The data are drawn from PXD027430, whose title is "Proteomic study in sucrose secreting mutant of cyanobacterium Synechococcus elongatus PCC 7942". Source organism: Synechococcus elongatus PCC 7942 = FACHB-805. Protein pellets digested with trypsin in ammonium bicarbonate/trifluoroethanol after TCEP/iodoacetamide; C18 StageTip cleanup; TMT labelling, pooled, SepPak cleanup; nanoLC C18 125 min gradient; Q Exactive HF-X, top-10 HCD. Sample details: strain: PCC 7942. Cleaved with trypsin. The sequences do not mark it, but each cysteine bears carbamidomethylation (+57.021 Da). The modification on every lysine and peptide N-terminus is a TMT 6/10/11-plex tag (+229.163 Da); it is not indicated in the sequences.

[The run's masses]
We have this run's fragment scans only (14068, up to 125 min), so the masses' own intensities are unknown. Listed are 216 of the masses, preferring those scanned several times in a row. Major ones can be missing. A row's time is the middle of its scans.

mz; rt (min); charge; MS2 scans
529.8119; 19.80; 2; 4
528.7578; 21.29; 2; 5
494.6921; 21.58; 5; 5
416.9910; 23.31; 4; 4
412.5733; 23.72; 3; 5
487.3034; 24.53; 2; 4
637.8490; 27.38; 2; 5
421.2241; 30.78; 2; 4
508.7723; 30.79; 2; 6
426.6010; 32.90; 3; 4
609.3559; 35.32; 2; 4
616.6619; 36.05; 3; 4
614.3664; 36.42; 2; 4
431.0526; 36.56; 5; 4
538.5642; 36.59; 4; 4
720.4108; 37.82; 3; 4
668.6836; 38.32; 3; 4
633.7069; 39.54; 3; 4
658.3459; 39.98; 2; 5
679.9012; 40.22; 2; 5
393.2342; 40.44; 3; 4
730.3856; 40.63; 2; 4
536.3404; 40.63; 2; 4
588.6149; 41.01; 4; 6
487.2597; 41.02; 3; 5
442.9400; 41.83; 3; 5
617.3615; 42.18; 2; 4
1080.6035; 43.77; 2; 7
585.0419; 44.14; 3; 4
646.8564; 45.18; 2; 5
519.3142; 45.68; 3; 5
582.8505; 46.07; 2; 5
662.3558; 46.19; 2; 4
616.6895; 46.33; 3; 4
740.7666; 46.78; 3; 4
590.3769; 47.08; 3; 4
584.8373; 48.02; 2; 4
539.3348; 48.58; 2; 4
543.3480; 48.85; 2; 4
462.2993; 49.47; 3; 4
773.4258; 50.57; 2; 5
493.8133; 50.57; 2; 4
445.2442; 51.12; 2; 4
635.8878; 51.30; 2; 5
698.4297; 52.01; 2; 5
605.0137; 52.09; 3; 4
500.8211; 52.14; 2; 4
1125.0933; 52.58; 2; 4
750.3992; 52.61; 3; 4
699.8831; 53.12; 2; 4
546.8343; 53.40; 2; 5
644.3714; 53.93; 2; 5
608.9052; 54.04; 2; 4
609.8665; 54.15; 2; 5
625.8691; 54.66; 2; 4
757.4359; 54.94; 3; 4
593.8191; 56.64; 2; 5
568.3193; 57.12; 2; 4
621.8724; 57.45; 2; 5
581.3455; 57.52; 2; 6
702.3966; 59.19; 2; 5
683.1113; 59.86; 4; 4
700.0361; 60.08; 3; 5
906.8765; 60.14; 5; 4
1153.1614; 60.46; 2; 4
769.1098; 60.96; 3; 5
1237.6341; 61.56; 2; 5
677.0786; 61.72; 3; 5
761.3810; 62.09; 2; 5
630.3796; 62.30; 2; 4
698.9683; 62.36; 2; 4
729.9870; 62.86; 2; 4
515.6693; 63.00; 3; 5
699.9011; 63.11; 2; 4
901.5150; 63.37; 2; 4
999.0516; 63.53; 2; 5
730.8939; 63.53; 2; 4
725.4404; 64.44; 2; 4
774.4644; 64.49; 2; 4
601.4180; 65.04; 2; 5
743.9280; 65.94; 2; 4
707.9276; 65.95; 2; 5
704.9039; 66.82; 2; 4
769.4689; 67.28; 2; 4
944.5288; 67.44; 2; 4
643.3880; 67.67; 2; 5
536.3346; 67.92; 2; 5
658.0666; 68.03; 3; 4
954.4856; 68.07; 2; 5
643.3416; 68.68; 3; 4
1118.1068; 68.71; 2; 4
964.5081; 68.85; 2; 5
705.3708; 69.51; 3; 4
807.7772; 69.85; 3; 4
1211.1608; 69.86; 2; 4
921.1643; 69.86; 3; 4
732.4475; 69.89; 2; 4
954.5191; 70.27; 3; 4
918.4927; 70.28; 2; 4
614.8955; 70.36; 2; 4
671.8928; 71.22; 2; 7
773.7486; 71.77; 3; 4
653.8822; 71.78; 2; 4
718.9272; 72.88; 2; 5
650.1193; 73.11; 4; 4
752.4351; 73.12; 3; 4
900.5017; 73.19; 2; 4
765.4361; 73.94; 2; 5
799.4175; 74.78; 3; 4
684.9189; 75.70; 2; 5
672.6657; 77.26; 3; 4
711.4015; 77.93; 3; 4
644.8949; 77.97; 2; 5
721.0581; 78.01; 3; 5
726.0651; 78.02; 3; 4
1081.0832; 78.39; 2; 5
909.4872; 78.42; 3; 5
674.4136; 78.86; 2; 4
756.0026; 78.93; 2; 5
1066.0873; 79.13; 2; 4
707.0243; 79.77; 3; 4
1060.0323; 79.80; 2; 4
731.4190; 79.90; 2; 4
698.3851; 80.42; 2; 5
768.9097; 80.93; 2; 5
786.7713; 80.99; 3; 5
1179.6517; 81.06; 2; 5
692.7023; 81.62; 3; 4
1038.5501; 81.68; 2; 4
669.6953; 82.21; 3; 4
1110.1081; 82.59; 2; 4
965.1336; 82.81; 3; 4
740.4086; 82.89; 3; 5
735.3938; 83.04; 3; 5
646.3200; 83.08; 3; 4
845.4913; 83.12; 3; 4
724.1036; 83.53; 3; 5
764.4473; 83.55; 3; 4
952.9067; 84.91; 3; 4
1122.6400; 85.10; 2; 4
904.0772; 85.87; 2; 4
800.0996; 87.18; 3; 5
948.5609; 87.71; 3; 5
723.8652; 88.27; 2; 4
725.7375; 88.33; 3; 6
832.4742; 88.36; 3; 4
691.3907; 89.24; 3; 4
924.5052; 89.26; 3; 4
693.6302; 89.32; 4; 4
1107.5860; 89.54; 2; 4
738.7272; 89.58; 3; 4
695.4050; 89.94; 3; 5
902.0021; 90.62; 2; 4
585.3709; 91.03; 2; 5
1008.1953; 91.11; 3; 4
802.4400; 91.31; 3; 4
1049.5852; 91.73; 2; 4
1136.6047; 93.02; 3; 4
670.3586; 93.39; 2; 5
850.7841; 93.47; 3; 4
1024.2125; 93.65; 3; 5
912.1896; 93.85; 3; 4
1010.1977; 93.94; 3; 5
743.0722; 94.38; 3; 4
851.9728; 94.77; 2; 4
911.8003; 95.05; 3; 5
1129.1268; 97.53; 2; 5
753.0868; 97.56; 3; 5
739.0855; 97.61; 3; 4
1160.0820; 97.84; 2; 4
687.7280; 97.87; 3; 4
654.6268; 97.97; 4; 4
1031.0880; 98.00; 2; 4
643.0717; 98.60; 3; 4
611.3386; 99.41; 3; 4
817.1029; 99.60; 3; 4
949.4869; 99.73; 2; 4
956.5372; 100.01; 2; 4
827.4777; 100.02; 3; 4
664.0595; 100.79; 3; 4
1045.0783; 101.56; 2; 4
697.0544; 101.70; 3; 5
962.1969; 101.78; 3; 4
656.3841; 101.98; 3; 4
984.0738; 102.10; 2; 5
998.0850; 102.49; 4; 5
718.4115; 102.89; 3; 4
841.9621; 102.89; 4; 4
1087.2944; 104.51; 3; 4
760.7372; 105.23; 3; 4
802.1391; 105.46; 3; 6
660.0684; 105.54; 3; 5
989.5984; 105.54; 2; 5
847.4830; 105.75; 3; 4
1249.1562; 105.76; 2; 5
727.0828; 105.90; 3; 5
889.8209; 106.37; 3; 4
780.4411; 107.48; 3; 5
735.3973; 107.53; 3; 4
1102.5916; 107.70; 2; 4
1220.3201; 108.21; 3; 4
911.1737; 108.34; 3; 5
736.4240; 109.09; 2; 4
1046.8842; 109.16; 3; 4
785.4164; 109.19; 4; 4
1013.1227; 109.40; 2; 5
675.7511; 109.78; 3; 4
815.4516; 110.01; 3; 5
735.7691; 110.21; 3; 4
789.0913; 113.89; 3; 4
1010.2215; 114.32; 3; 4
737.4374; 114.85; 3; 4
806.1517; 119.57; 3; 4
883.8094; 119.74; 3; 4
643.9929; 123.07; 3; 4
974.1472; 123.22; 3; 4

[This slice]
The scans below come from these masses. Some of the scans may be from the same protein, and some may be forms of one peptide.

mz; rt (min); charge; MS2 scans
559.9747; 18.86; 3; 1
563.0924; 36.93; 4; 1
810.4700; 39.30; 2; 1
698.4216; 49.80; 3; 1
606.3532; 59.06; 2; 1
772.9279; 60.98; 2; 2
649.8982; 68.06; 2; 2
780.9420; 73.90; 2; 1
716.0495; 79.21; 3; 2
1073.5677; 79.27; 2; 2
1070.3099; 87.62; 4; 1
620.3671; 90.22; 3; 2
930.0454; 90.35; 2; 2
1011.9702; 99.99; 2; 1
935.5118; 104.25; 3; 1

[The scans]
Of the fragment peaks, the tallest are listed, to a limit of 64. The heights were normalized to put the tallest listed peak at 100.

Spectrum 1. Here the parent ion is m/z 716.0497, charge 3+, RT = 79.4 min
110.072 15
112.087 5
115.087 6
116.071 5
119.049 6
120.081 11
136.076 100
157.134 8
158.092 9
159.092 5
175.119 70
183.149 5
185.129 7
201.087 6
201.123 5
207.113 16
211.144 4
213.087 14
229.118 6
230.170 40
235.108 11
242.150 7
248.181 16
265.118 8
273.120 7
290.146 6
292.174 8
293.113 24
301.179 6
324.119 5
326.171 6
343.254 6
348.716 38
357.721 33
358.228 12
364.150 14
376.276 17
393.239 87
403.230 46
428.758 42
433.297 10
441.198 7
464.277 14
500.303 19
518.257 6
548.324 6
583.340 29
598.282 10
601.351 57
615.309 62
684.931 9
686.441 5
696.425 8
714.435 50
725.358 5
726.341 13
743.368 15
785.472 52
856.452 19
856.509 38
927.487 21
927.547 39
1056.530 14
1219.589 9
Suggested sequence: QAATLAAAYEALQPDLDR (confidence 0.99)
Interpreted peaks: 175.119: y1, 290.146: y2, 403.230: y3, 518.257: y4, 615.309: y5, 743.368: y6, 856.452: y7, 927.487: y8, 1056.530: y9, 1219.589: y10, 358.228: b1, 500.303: b3, 601.351: b4, 714.435: b5, 785.472: b6, 856.509: b7, 927.547: b8, 158.092: y1-NH3, 273.120: y2-NH3, 598.282: y5-NH3, 725.358: y6-H2O, 726.341: y6-NH3, 583.340: b4-H2O, 696.425: b5-H2O, 686.441: a5, 157.134: int(LA-CO), 185.129: int(LA), 201.087: int(EA), 201.123: int(DL-CO), 207.113: int(AY-CO), 213.087: int(PD), 229.118: int(DL), 235.108: int(AY), 242.150: int(LQ), 265.118: int(YE-CO), 293.113: int(YE), 326.171: int(PDL), 364.150: int(AYE), 441.198: int(PDLD), 112.087: imm(R-NH3), 136.076: imm(Y), 230.170: cleaved tag

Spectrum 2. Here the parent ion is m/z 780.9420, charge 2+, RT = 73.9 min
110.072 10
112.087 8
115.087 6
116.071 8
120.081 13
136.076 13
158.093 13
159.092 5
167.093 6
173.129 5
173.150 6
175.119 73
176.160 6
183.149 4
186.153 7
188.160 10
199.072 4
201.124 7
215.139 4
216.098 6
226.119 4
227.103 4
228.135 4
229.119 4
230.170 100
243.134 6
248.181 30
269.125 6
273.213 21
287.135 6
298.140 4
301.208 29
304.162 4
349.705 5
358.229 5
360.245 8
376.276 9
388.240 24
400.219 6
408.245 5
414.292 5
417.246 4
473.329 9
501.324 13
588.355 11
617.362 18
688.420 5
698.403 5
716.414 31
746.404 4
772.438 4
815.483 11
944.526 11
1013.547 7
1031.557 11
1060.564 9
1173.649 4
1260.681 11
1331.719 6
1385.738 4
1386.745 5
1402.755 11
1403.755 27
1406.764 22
Suggested sequence: ASLSQVESLLER (confidence 0.99)
Interpreted peaks: 175.119: y1, 304.162: y2, 417.246: y3, 617.362: y5, 746.404: y6, 1060.564: y9, 1173.649: y10, 1260.681: y11, 301.208: b1, 388.240: b2, 501.324: b3, 588.355: b4, 716.414: b5, 815.483: b6, 944.526: b7, 1031.557: b8, 158.093: y1-NH3, 287.135: y2-NH3, 400.219: y3-NH3, 698.403: b5-H2O, 1013.547: b8-H2O, 273.213: a1, 360.245: a2, 473.329: a3, 688.420: a5, 772.438: precursor-NH3²⁺, 173.129: int(SL-CO), 201.124: int(SL), 215.139: int(LE-CO), 216.098: int(SQ), 228.135: int(QV), 229.119: int(VE), 243.134: int(LE), 112.087: imm(R-NH3), 230.170: cleaved tag

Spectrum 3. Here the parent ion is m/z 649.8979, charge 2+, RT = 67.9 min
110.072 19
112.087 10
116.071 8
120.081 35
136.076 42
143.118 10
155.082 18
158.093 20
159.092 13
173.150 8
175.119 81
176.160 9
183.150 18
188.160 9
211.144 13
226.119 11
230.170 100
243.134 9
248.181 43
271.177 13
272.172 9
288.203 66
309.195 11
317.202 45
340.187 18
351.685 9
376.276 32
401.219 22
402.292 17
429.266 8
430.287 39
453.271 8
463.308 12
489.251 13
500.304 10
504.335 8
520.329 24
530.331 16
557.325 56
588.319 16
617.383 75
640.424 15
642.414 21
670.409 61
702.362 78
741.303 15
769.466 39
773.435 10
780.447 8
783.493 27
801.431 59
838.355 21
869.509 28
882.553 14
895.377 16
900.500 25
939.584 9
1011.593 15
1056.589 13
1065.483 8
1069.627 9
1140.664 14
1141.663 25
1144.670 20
Suggested sequence: SLPIELEIR (confidence 0.99)
Interpreted peaks: 175.119: y1, 288.203: y2, 530.331: y4, 869.509: y7, 317.202: b1, 430.287: b2, 640.424: b4, 769.466: b5, 882.553: b6, 1011.593: b7, 158.093: y1-NH3, 271.177: y2-NH3, 402.292: a2, 340.187: int(PIE), 453.271: int(LPIE), 112.087: imm(R-NH3), 230.170: cleaved tag
Apparently also in the isolation window: DSGVNVVVGLYPGSK, charge 3, m/z 650.38; its peaks: 376.276: y1, 463.308: y2, 489.251: b3, 520.329: y3, 588.319: b4, 617.383: y4, 702.362: b5, 780.447: y5, 801.431: b6, 900.500: b7, 1056.589: b9

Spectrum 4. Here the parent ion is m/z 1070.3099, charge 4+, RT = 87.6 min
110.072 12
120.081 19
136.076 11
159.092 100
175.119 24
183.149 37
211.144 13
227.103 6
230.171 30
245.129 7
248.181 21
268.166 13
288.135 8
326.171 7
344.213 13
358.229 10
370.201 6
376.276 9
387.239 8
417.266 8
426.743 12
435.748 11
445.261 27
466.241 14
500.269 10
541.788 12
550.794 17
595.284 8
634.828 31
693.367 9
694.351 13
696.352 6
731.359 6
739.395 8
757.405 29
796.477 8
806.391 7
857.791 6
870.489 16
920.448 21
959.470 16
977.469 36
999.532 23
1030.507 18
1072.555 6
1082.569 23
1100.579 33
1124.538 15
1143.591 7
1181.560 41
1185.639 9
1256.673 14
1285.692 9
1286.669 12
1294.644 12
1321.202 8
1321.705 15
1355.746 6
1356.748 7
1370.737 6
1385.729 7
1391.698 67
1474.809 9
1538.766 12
Suggested sequence: NTPGGTLETWVIIPRPHENVEAVFPIGFGPEVEQYR (confidence 0.99)
Interpreted peaks: 175.119: y1, 466.241: y3, 595.284: y4, 694.351: y5, 920.448: y7, 977.469: y8, 1124.538: y9, 1181.560: y10, 1294.644: y11, 1391.698: y12, 696.352: y12²⁺, 1538.766: y13, 344.213: b1, 445.261: b2, 757.405: b6, 870.489: b7, 999.532: b8, 1100.579: b9, 1286.669: b10, 1385.729: b11, 1285.692: b21²⁺, 1321.202: b22²⁺, 1370.737: b23²⁺, 739.395: b6-H2O, 1082.569: b9-H2O, 417.266: a2, 183.149: int(IP-CO), 211.144: int(IP), 227.103: int(PE), 245.129: int(FP), 268.166: int(PIG), 288.135: int(TW), 326.171: int(PEV), 731.359: int(PRPHEN), 110.072: imm(H), 120.081: imm(F), 136.076: imm(Y), 159.092: imm(W), 230.171: cleaved tag, 1321.705: b22²⁺ iso1

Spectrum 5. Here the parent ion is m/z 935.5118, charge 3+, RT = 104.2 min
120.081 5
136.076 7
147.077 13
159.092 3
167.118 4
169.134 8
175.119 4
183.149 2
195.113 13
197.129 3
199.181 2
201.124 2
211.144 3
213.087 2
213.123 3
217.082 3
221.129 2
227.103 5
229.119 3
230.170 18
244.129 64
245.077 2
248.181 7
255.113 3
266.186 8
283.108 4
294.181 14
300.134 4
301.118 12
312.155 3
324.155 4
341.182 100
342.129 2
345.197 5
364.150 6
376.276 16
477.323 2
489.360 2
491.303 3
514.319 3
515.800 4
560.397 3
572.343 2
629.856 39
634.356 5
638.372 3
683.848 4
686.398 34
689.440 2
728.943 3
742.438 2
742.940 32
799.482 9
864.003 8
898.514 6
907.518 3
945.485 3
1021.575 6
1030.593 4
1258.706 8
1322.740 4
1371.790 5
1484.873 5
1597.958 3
Suggested sequence: DKQAELDLLIESLDEPPVPPQ (confidence 0.99)
Interpreted peaks: 147.077: y1, 244.129: y2, 341.182: y3, 634.356: y6, 345.197: b1, 1030.593: b5, 515.800: b5²⁺, 572.343: b6²⁺, 1258.706: b7, 629.856: b7²⁺, 1371.790: b8, 686.398: b8²⁺, 1484.873: b9, 742.940: b9²⁺, 1597.958: b10, 799.482: b10²⁺, 864.003: b11²⁺, 907.518: b12²⁺, 1021.575: b14²⁺, 227.103: y2-NH3, 324.155: y3-NH3, 898.514: b12-H2O²⁺, 167.118: int(PP-CO), 169.134: int(PV-CO), 195.113: int(PP), 197.129: int(PV), 201.124: int(SL), 217.082: int(ES), 229.119: int(LD), 245.077: int(DE), 294.181: int(PPV), 342.129: int(DEP), 230.170: cleaved tag

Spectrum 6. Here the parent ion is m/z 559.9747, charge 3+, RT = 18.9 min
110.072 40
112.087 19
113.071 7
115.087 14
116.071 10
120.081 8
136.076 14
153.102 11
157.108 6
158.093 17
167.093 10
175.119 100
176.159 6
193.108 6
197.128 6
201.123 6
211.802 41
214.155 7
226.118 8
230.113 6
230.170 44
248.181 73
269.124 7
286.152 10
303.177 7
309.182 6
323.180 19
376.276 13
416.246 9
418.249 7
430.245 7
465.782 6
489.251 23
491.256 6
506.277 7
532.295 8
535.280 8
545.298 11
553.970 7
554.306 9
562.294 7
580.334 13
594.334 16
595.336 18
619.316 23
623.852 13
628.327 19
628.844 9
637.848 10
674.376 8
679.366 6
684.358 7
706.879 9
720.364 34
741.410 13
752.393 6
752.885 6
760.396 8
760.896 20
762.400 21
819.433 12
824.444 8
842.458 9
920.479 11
Suggested sequence: GSDRLTVTGASTQR (confidence 0.99)
Interpreted peaks: 175.119: y1, 303.177: y2, 491.256: y4, 562.294: y5, 619.316: y6, 720.364: y7, 819.433: y8, 920.479: y9, 595.336: y11²⁺, 489.251: b3, 323.180: b4²⁺, 430.245: b6²⁺, 594.334: b10²⁺, 637.848: b11²⁺, 157.108: y1-H2O, 158.093: y1-NH3, 286.152: y2-NH3, 628.327: b4-NH3, 741.410: b5-NH3, 842.458: b6-NH3, 628.844: b11-H2O²⁺, 679.366: b12-H2O²⁺, 553.970: precursor-H2O³⁺, 201.123: int(TV), 230.113: int(TQ), 112.087: imm(R-NH3), 230.170: cleaved tag, 554.306: precursor-H2O³⁺ iso1

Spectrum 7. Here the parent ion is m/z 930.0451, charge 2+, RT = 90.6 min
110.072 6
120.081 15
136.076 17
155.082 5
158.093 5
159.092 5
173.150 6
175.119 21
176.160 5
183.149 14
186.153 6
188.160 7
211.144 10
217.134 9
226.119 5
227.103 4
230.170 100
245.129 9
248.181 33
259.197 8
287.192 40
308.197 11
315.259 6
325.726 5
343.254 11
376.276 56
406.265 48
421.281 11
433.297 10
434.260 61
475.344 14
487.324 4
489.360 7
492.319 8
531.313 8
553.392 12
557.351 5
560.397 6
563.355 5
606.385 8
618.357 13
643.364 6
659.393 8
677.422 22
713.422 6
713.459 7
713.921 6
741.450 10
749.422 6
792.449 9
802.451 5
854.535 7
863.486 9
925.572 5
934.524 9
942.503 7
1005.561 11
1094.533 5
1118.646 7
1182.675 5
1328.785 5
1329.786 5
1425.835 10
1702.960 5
Suggested sequence: GFPPILAAADAMVK (confidence 0.50); alternatively GFPPIIAAADAMVK (confidence 0.50)
The I/L forms fit the peaks equally well.
Interpreted peaks under the best match: 376.276: y1, 475.344: y2, 606.385: y3, 677.422: y4, 792.449: y5, 863.486: y6, 934.524: y7, 1005.561: y8, 1118.646: y9, 1328.785: y11, 1425.835: y12, 713.422: y12²⁺, 287.192: b1, 434.260: b2, 531.313: b3, 741.450: b5, 854.535: b6, 925.572: b7, 1182.675: b10, 259.197: a1, 406.265: a2, 713.459: a5, 183.149: int(PI-CO), 211.144: int(PI), 217.134: int(FP-CO), 245.129: int(FP), 308.197: int(PPI), 421.281: int(PPIL), 492.319: int(PPILA), 563.355: int(PPILAA), 120.081: imm(F), 230.170: cleaved tag, 713.921: y12²⁺ iso1, 1329.786: y11 iso1

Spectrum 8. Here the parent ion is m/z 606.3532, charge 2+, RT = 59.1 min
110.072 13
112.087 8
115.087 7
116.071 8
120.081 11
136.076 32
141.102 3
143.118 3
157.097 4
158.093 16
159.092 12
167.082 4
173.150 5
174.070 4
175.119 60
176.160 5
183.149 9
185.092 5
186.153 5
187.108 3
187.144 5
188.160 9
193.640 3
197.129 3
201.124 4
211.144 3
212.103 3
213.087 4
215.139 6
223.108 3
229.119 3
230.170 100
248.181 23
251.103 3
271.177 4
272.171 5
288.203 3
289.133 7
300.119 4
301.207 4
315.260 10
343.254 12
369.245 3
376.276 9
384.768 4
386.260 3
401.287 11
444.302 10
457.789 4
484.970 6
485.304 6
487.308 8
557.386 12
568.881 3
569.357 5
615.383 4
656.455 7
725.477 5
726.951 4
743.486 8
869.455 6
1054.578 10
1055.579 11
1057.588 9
Suggested sequence: ITIVSYMR (confidence 0.99)
Interpreted peaks: 175.119: y1, 869.455: y7, 343.254: b1, 444.302: b2, 557.386: b3, 656.455: b4, 743.486: b5, 158.093: y1-NH3, 289.133: y2-NH3, 725.477: b5-H2O, 315.260: a1, 112.087: imm(R-NH3), 136.076: imm(Y), 230.170: cleaved tag

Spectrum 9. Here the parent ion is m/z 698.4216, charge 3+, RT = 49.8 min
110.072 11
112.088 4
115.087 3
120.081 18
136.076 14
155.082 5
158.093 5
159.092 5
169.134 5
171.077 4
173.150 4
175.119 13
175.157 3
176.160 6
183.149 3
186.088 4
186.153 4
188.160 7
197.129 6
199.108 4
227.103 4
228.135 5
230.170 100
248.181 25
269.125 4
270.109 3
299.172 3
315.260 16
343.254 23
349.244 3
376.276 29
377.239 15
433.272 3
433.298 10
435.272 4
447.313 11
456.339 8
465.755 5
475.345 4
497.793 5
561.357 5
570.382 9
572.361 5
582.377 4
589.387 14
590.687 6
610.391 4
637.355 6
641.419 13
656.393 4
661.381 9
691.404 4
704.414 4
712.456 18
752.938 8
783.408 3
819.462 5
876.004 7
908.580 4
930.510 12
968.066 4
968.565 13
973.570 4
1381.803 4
Suggested sequence: ILNAAPVVRPEDNVK (confidence 0.99)
Interpreted peaks: 376.276: y1, 475.345: y2, 589.387: y3, 704.414: y4, 930.510: y6, 465.755: y6²⁺, 1381.803: y10, 691.404: y10²⁺, 819.462: y13²⁺, 876.004: y14²⁺, 343.254: b1, 456.339: b2, 570.382: b3, 641.419: b4, 712.456: b5, 908.580: b7, 582.377: b9²⁺, 752.938: b12²⁺, 572.361: y3-NH3, 315.260: a1, 299.172: int(LNA), 112.088: imm(R-NH3), 230.170: cleaved tag

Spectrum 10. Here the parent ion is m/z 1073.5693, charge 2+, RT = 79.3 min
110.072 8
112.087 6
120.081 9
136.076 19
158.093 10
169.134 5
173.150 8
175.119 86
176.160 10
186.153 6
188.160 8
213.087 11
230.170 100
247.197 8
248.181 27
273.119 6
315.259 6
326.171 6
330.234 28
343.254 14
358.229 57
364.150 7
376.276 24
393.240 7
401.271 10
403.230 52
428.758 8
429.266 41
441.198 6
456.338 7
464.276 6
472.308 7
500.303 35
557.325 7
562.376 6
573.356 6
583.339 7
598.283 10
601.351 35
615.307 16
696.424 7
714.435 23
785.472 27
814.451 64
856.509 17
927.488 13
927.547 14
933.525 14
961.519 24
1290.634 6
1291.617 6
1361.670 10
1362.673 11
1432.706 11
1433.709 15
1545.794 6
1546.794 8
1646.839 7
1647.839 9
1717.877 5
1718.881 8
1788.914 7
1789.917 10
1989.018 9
The same neutral mass as scan 1, in a different charge state and at about the same time. Shared peaks include scan 1's b5, b6, b7, b8, y1, y3, y5 and y8.
Suggested sequence: QAATLAAAYEALQPDLDR (confidence 0.99)
Interpreted peaks: 175.119: y1, 403.230: y3, 615.307: y5, 927.488: y8, 1290.634: y11, 1361.670: y12, 1432.706: y13, 1545.794: y14, 1646.839: y15, 1717.877: y16, 1788.914: y17, 358.229: b1, 429.266: b2, 500.303: b3, 601.351: b4, 714.435: b5, 785.472: b6, 856.509: b7, 927.547: b8, 158.093: y1-NH3, 273.119: y2-NH3, 598.283: y5-NH3, 583.339: b4-H2O, 696.424: b5-H2O, 330.234: a1, 401.271: a2, 472.308: a3, 573.356: a4, 213.087: int(PD), 326.171: int(PDL), 364.150: int(AYE), 441.198: int(PDLD), 112.087: imm(R-NH3), 136.076: imm(Y), 230.170: cleaved tag, 1362.673: y12 iso1, 1433.709: y13 iso1, 1546.794: y14 iso1, 1647.839: y15 iso1, 1718.881: y16 iso1, 1789.917: y17 iso1

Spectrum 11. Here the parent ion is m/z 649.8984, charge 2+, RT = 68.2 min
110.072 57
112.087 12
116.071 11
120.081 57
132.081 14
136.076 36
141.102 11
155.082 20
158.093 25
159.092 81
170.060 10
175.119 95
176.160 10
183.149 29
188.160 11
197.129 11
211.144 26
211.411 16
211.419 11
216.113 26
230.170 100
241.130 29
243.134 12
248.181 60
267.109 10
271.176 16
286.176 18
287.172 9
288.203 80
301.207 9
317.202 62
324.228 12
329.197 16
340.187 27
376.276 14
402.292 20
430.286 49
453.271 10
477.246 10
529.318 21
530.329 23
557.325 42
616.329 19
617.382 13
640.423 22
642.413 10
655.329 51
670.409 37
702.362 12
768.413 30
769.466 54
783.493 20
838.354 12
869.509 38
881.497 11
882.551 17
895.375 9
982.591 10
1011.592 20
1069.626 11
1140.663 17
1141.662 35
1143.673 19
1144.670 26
The same precursor as scan 3 and at about the same time. Recurring here: that scan's b4, b5, b6, b7, y1, y2, y4 and y7.
Suggested sequence: SLPIELEIR (confidence 0.99)
Interpreted peaks: 175.119: y1, 288.203: y2, 530.329: y4, 869.509: y7, 982.591: y8, 317.202: b1, 430.286: b2, 640.423: b4, 769.466: b5, 882.551: b6, 1011.592: b7, 158.093: y1-NH3, 271.176: y2-NH3, 402.292: a2, 324.228: int(LPI), 340.187: int(PIE), 453.271: int(LPIE), 112.087: imm(R-NH3), 230.170: cleaved tag

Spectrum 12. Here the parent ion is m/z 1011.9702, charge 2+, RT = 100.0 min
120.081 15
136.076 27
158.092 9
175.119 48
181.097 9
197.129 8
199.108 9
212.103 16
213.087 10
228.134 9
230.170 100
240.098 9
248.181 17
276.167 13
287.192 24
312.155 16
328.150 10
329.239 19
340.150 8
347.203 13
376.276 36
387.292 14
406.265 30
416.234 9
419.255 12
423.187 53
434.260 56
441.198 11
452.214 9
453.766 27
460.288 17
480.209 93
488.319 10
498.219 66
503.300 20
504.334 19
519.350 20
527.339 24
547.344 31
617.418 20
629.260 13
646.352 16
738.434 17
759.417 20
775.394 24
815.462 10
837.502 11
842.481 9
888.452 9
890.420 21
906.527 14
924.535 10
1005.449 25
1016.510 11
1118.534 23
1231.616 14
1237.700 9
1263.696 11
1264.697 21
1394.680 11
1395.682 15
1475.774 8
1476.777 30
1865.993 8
Suggested sequence: none found
Part of the spectrum fits: GFLPDFSTIPTEILSR, charge 2, m/z 1011.56; its peaks: 175.119: y1, 434.260: b2, 488.319: y4, 547.344: b3, 815.462: y7, 1263.696: y11, 1475.774: y13

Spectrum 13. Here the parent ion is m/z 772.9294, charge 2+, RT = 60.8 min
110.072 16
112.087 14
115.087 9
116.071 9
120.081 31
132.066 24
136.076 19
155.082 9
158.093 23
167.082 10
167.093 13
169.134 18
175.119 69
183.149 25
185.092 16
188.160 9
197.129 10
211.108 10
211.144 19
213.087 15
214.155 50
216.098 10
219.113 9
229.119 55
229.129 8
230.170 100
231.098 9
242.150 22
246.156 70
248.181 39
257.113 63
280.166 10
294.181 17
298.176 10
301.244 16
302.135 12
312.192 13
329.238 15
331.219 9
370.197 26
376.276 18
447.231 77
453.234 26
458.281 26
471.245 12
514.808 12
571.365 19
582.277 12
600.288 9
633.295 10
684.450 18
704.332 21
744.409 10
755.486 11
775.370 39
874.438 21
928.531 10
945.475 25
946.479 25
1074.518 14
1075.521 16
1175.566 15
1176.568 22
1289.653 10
Suggested sequence: VELLAQATEDAR (confidence 0.99)
Interpreted peaks: 175.119: y1, 246.156: y2, 329.238: b1, 458.281: b2, 571.365: b3, 684.450: b4, 755.486: b5, 158.093: y1-NH3, 229.129: y2-NH3, 301.244: a1, 302.135: int(ATE), 112.087: imm(R-NH3), 230.170: cleaved tag

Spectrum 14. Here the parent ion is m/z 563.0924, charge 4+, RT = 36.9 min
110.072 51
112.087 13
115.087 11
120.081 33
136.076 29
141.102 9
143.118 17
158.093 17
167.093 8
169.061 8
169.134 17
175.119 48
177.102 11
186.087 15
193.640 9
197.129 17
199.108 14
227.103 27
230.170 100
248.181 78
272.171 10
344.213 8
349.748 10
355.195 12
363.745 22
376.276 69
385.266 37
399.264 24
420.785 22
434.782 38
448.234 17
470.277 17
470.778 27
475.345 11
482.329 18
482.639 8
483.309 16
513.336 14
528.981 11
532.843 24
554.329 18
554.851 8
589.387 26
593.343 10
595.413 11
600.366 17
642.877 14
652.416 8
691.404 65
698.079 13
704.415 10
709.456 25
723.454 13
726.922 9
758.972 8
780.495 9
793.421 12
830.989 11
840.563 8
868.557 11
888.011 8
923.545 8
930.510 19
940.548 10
Compared with scan 9, the neutral mass is about 156.10 Da heavier. Shared peaks include scan 9's y1, y2, y3, y4, y6 and y10²⁺. Shifted by that mass, divided by the ion's charge: that scan's b5 to 868.557 (b6 here), b12²⁺ to 830.989 (b13²⁺ here).
Suggested sequence: RILNAAPVVRPEDNVK (confidence 0.99)
Interpreted peaks: 376.276: y1, 475.345: y2, 589.387: y3, 704.415: y4, 930.510: y6, 593.343: y8²⁺, 642.877: y9²⁺, 691.404: y10²⁺, 726.922: y11²⁺, 193.640: b1²⁺, 363.745: b4²⁺, 399.264: b5²⁺, 868.557: b6, 434.782: b6²⁺, 483.309: b7²⁺, 532.843: b8²⁺, 830.989: b13²⁺, 554.329: b13³⁺, 888.011: b14²⁺, 923.545: y15-H2O²⁺, 482.329: b2-NH3, 595.413: b3-NH3, 709.456: b4-NH3, 780.495: b5-NH3, 840.563: a6, 112.087: imm(R-NH3), 230.170: cleaved tag

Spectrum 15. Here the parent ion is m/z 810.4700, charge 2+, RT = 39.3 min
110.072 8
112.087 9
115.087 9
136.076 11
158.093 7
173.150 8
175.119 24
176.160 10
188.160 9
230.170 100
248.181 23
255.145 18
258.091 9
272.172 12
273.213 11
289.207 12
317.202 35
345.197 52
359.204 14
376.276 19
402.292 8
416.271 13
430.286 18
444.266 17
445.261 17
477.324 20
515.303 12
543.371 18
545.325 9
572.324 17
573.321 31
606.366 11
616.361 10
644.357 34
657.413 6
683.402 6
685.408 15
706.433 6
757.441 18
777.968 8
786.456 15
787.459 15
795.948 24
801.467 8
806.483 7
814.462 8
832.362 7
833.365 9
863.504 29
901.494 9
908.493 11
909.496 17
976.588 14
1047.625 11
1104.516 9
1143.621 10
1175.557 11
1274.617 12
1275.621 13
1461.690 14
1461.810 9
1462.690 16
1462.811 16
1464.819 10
Suggested sequence: SQQAIGSLETK (confidence 0.99)
Interpreted peaks: 376.276: y1, 477.324: y2, 606.366: y3, 806.483: y5, 863.504: y6, 976.588: y7, 1047.625: y8, 317.202: b1, 445.261: b2, 573.321: b3, 644.357: b4, 757.441: b5, 814.462: b6, 901.494: b7, 1143.621: b9, 289.207: a1, 545.325: a3, 616.361: a4, 801.467: precursor-H2O²⁺, 230.170: cleaved tag

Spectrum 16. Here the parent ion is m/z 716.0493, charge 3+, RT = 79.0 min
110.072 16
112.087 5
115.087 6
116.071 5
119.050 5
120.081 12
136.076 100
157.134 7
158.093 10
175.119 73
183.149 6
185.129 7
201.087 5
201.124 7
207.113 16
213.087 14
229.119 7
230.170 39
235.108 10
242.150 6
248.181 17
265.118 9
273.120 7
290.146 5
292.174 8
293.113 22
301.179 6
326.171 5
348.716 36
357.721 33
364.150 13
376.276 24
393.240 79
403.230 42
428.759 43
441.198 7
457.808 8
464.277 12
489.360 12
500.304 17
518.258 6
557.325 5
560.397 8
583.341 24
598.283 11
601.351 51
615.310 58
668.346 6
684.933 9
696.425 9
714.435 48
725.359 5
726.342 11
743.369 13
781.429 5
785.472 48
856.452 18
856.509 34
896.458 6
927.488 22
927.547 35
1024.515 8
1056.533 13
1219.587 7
The same precursor as scan 1 and at about the same time. Shared peaks include scan 1's y3, y4, y5, y6, y7, y8, y9 and y10.
Suggested sequence: QAATLAAAYEALQPDLDR (confidence 0.99)
Interpreted peaks: 175.119: y1, 290.146: y2, 403.230: y3, 518.258: y4, 615.310: y5, 743.369: y6, 856.452: y7, 927.488: y8, 1056.533: y9, 1219.587: y10, 500.304: b3, 601.351: b4, 714.435: b5, 785.472: b6, 856.509: b7, 927.547: b8, 158.093: y1-NH3, 273.120: y2-NH3, 598.283: y5-NH3, 725.359: y6-H2O, 726.342: y6-NH3, 583.341: b4-H2O, 696.425: b5-H2O, 157.134: int(LA-CO), 185.129: int(LA), 201.087: int(EA), 201.124: int(DL-CO), 207.113: int(AY-CO), 213.087: int(PD), 229.119: int(DL), 235.108: int(AY), 242.150: int(LQ), 265.118: int(YE-CO), 293.113: int(YE), 326.171: int(PDL), 364.150: int(AYE), 441.198: int(PDLD), 112.087: imm(R-NH3), 136.076: imm(Y), 230.170: cleaved tag

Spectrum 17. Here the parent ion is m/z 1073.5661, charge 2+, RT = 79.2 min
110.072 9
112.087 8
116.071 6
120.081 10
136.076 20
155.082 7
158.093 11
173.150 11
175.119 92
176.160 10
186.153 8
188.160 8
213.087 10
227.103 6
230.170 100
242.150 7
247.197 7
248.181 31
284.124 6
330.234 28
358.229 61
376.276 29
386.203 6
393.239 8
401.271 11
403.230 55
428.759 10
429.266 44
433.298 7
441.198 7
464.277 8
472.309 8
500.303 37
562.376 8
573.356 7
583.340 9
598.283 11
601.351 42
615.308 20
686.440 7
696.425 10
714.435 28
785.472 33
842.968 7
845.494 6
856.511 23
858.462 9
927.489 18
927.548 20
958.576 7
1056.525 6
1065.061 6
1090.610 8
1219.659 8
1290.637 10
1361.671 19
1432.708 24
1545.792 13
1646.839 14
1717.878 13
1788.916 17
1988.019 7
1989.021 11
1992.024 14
The same precursor as scan 10 and at about the same time. Shared peaks include that scan's y8, y11, y12, y13, y14, y15, y16 and y17.
Suggested sequence: QAATLAAAYEALQPDLDR (confidence 0.99)
Interpreted peaks: 175.119: y1, 403.230: y3, 615.308: y5, 927.489: y8, 1056.525: y9, 1290.637: y11, 1361.671: y12, 1432.708: y13, 1545.792: y14, 1646.839: y15, 1717.878: y16, 1788.916: y17, 358.229: b1, 429.266: b2, 500.303: b3, 601.351: b4, 714.435: b5, 785.472: b6, 856.511: b7, 927.548: b8, 1090.610: b9, 1219.659: b10, 158.093: y1-NH3, 386.203: y3-NH3, 598.283: y5-NH3, 583.340: b4-H2O, 696.425: b5-H2O, 330.234: a1, 401.271: a2, 472.309: a3, 573.356: a4, 686.440: a5, 1065.061: precursor-NH3²⁺, 213.087: int(PD), 242.150: int(LQ), 441.198: int(PDLD), 112.087: imm(R-NH3), 136.076: imm(Y), 230.170: cleaved tag

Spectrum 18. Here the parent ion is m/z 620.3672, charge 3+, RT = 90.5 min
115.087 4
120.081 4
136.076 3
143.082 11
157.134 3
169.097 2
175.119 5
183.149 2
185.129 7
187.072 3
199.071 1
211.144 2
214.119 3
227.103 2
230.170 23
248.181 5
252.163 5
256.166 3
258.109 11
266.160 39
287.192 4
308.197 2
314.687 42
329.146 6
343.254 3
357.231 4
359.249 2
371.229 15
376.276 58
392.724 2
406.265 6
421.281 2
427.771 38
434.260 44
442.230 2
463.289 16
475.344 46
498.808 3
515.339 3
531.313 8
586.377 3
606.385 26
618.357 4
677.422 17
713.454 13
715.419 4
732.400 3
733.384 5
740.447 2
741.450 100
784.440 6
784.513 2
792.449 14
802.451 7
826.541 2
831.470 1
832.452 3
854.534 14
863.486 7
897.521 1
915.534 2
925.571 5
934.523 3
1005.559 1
Suggested sequence: GFPPILAAADAMVK (confidence 0.50); alternatively GFPPIIAAADAMVK (confidence 0.50)
The I/L forms fit the peaks equally well.
Interpreted peaks under the best match: 376.276: y1, 475.344: y2, 606.385: y3, 677.422: y4, 792.449: y5, 863.486: y6, 934.523: y7, 1005.559: y8, 287.192: b1, 434.260: b2, 531.313: b3, 741.450: b5, 854.534: b6, 925.571: b7, 359.249: y1-NH3, 406.265: a2, 713.454: a5, 826.541: a6, 115.087: int(AA-CO), 143.082: int(AA), 157.134: int(LA-CO), 183.149: int(PI-CO), 185.129: int(LA), 187.072: int(AD), 211.144: int(PI), 214.119: int(AAA), 256.166: int(LAA), 258.109: int(AAD), 308.197: int(PPI), 329.146: int(AAAD), 421.281: int(PPIL), 120.081: imm(F), 230.170: cleaved tag

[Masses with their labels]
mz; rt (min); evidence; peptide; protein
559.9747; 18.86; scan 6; GSDRLTVTGASTQR; SIMPL domain-containing protein (Q31KR3)
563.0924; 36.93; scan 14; RILNAAPVVRPEDNVK; Uncharacterized protein (Q31LX5)
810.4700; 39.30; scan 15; SQQAIGSLETK; ccmK4
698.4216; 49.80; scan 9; ILNAAPVVRPEDNVK; Uncharacterized protein (Q31LX5)
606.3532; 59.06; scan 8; ITIVSYMR; ccmK4
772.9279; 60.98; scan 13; VELLAQATEDAR; SIMPL domain-containing protein (Q31KR3)
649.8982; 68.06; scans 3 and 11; SLPIELEIR; Glutaredoxin 2 (Q31N54)
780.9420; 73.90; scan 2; ASLSQVESLLER; Glutaredoxin 2 (Q31N54)
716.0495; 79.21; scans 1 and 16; QAATLAAAYEALQPDLDR; SIMPL domain-containing protein (Q31KR3)
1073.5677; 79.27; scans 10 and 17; QAATLAAAYEALQPDLDR; SIMPL domain-containing protein (Q31KR3)
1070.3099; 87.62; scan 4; NTPGGTLETWVIIPRPHENVEAVFPIGFGPEVEQYR; ccmK4
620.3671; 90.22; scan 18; GFPPILAAADAMVK (I or L uncertain); ccmK4 (or a close relative)
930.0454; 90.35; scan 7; GFPPILAAADAMVK (I or L uncertain); ccmK4 (or a close relative)
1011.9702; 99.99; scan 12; unlabelled; -
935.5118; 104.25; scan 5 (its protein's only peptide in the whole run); DKQAELDLLIESLDEPPVPPQ; xseB (rests on one peptide)

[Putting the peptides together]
- Scans 1, 6, 10, 13, 16 and 17: 3 peptides of SIMPL domain-containing protein (Synpcc7942_2326, Q31KR3). These scans cover residues 42-55, 70-87 and 178-189 of its 250 residues.
- Scans 2, 3 and 11: 2 peptides of Glutaredoxin 2 (Synpcc7942_1485, Q31N54). These scans cover residues 26-34 and 72-83 of its 88 residues.
- Scans 4, 7, 8, 15 and 18: 4 peptides of Carboxysome shell protein CcmK4 (ccmK4, Q31RK2). These scans cover residues 2-26, 30-37 and 67-102 of its 113 residues. 1 of the peptides could also come from a close relative.
- Scans 9 and 14: 2 peptides of Uncharacterized protein (Synpcc7942_1914, Q31LX5). These scans cover residues 128-143 of its 152 residues.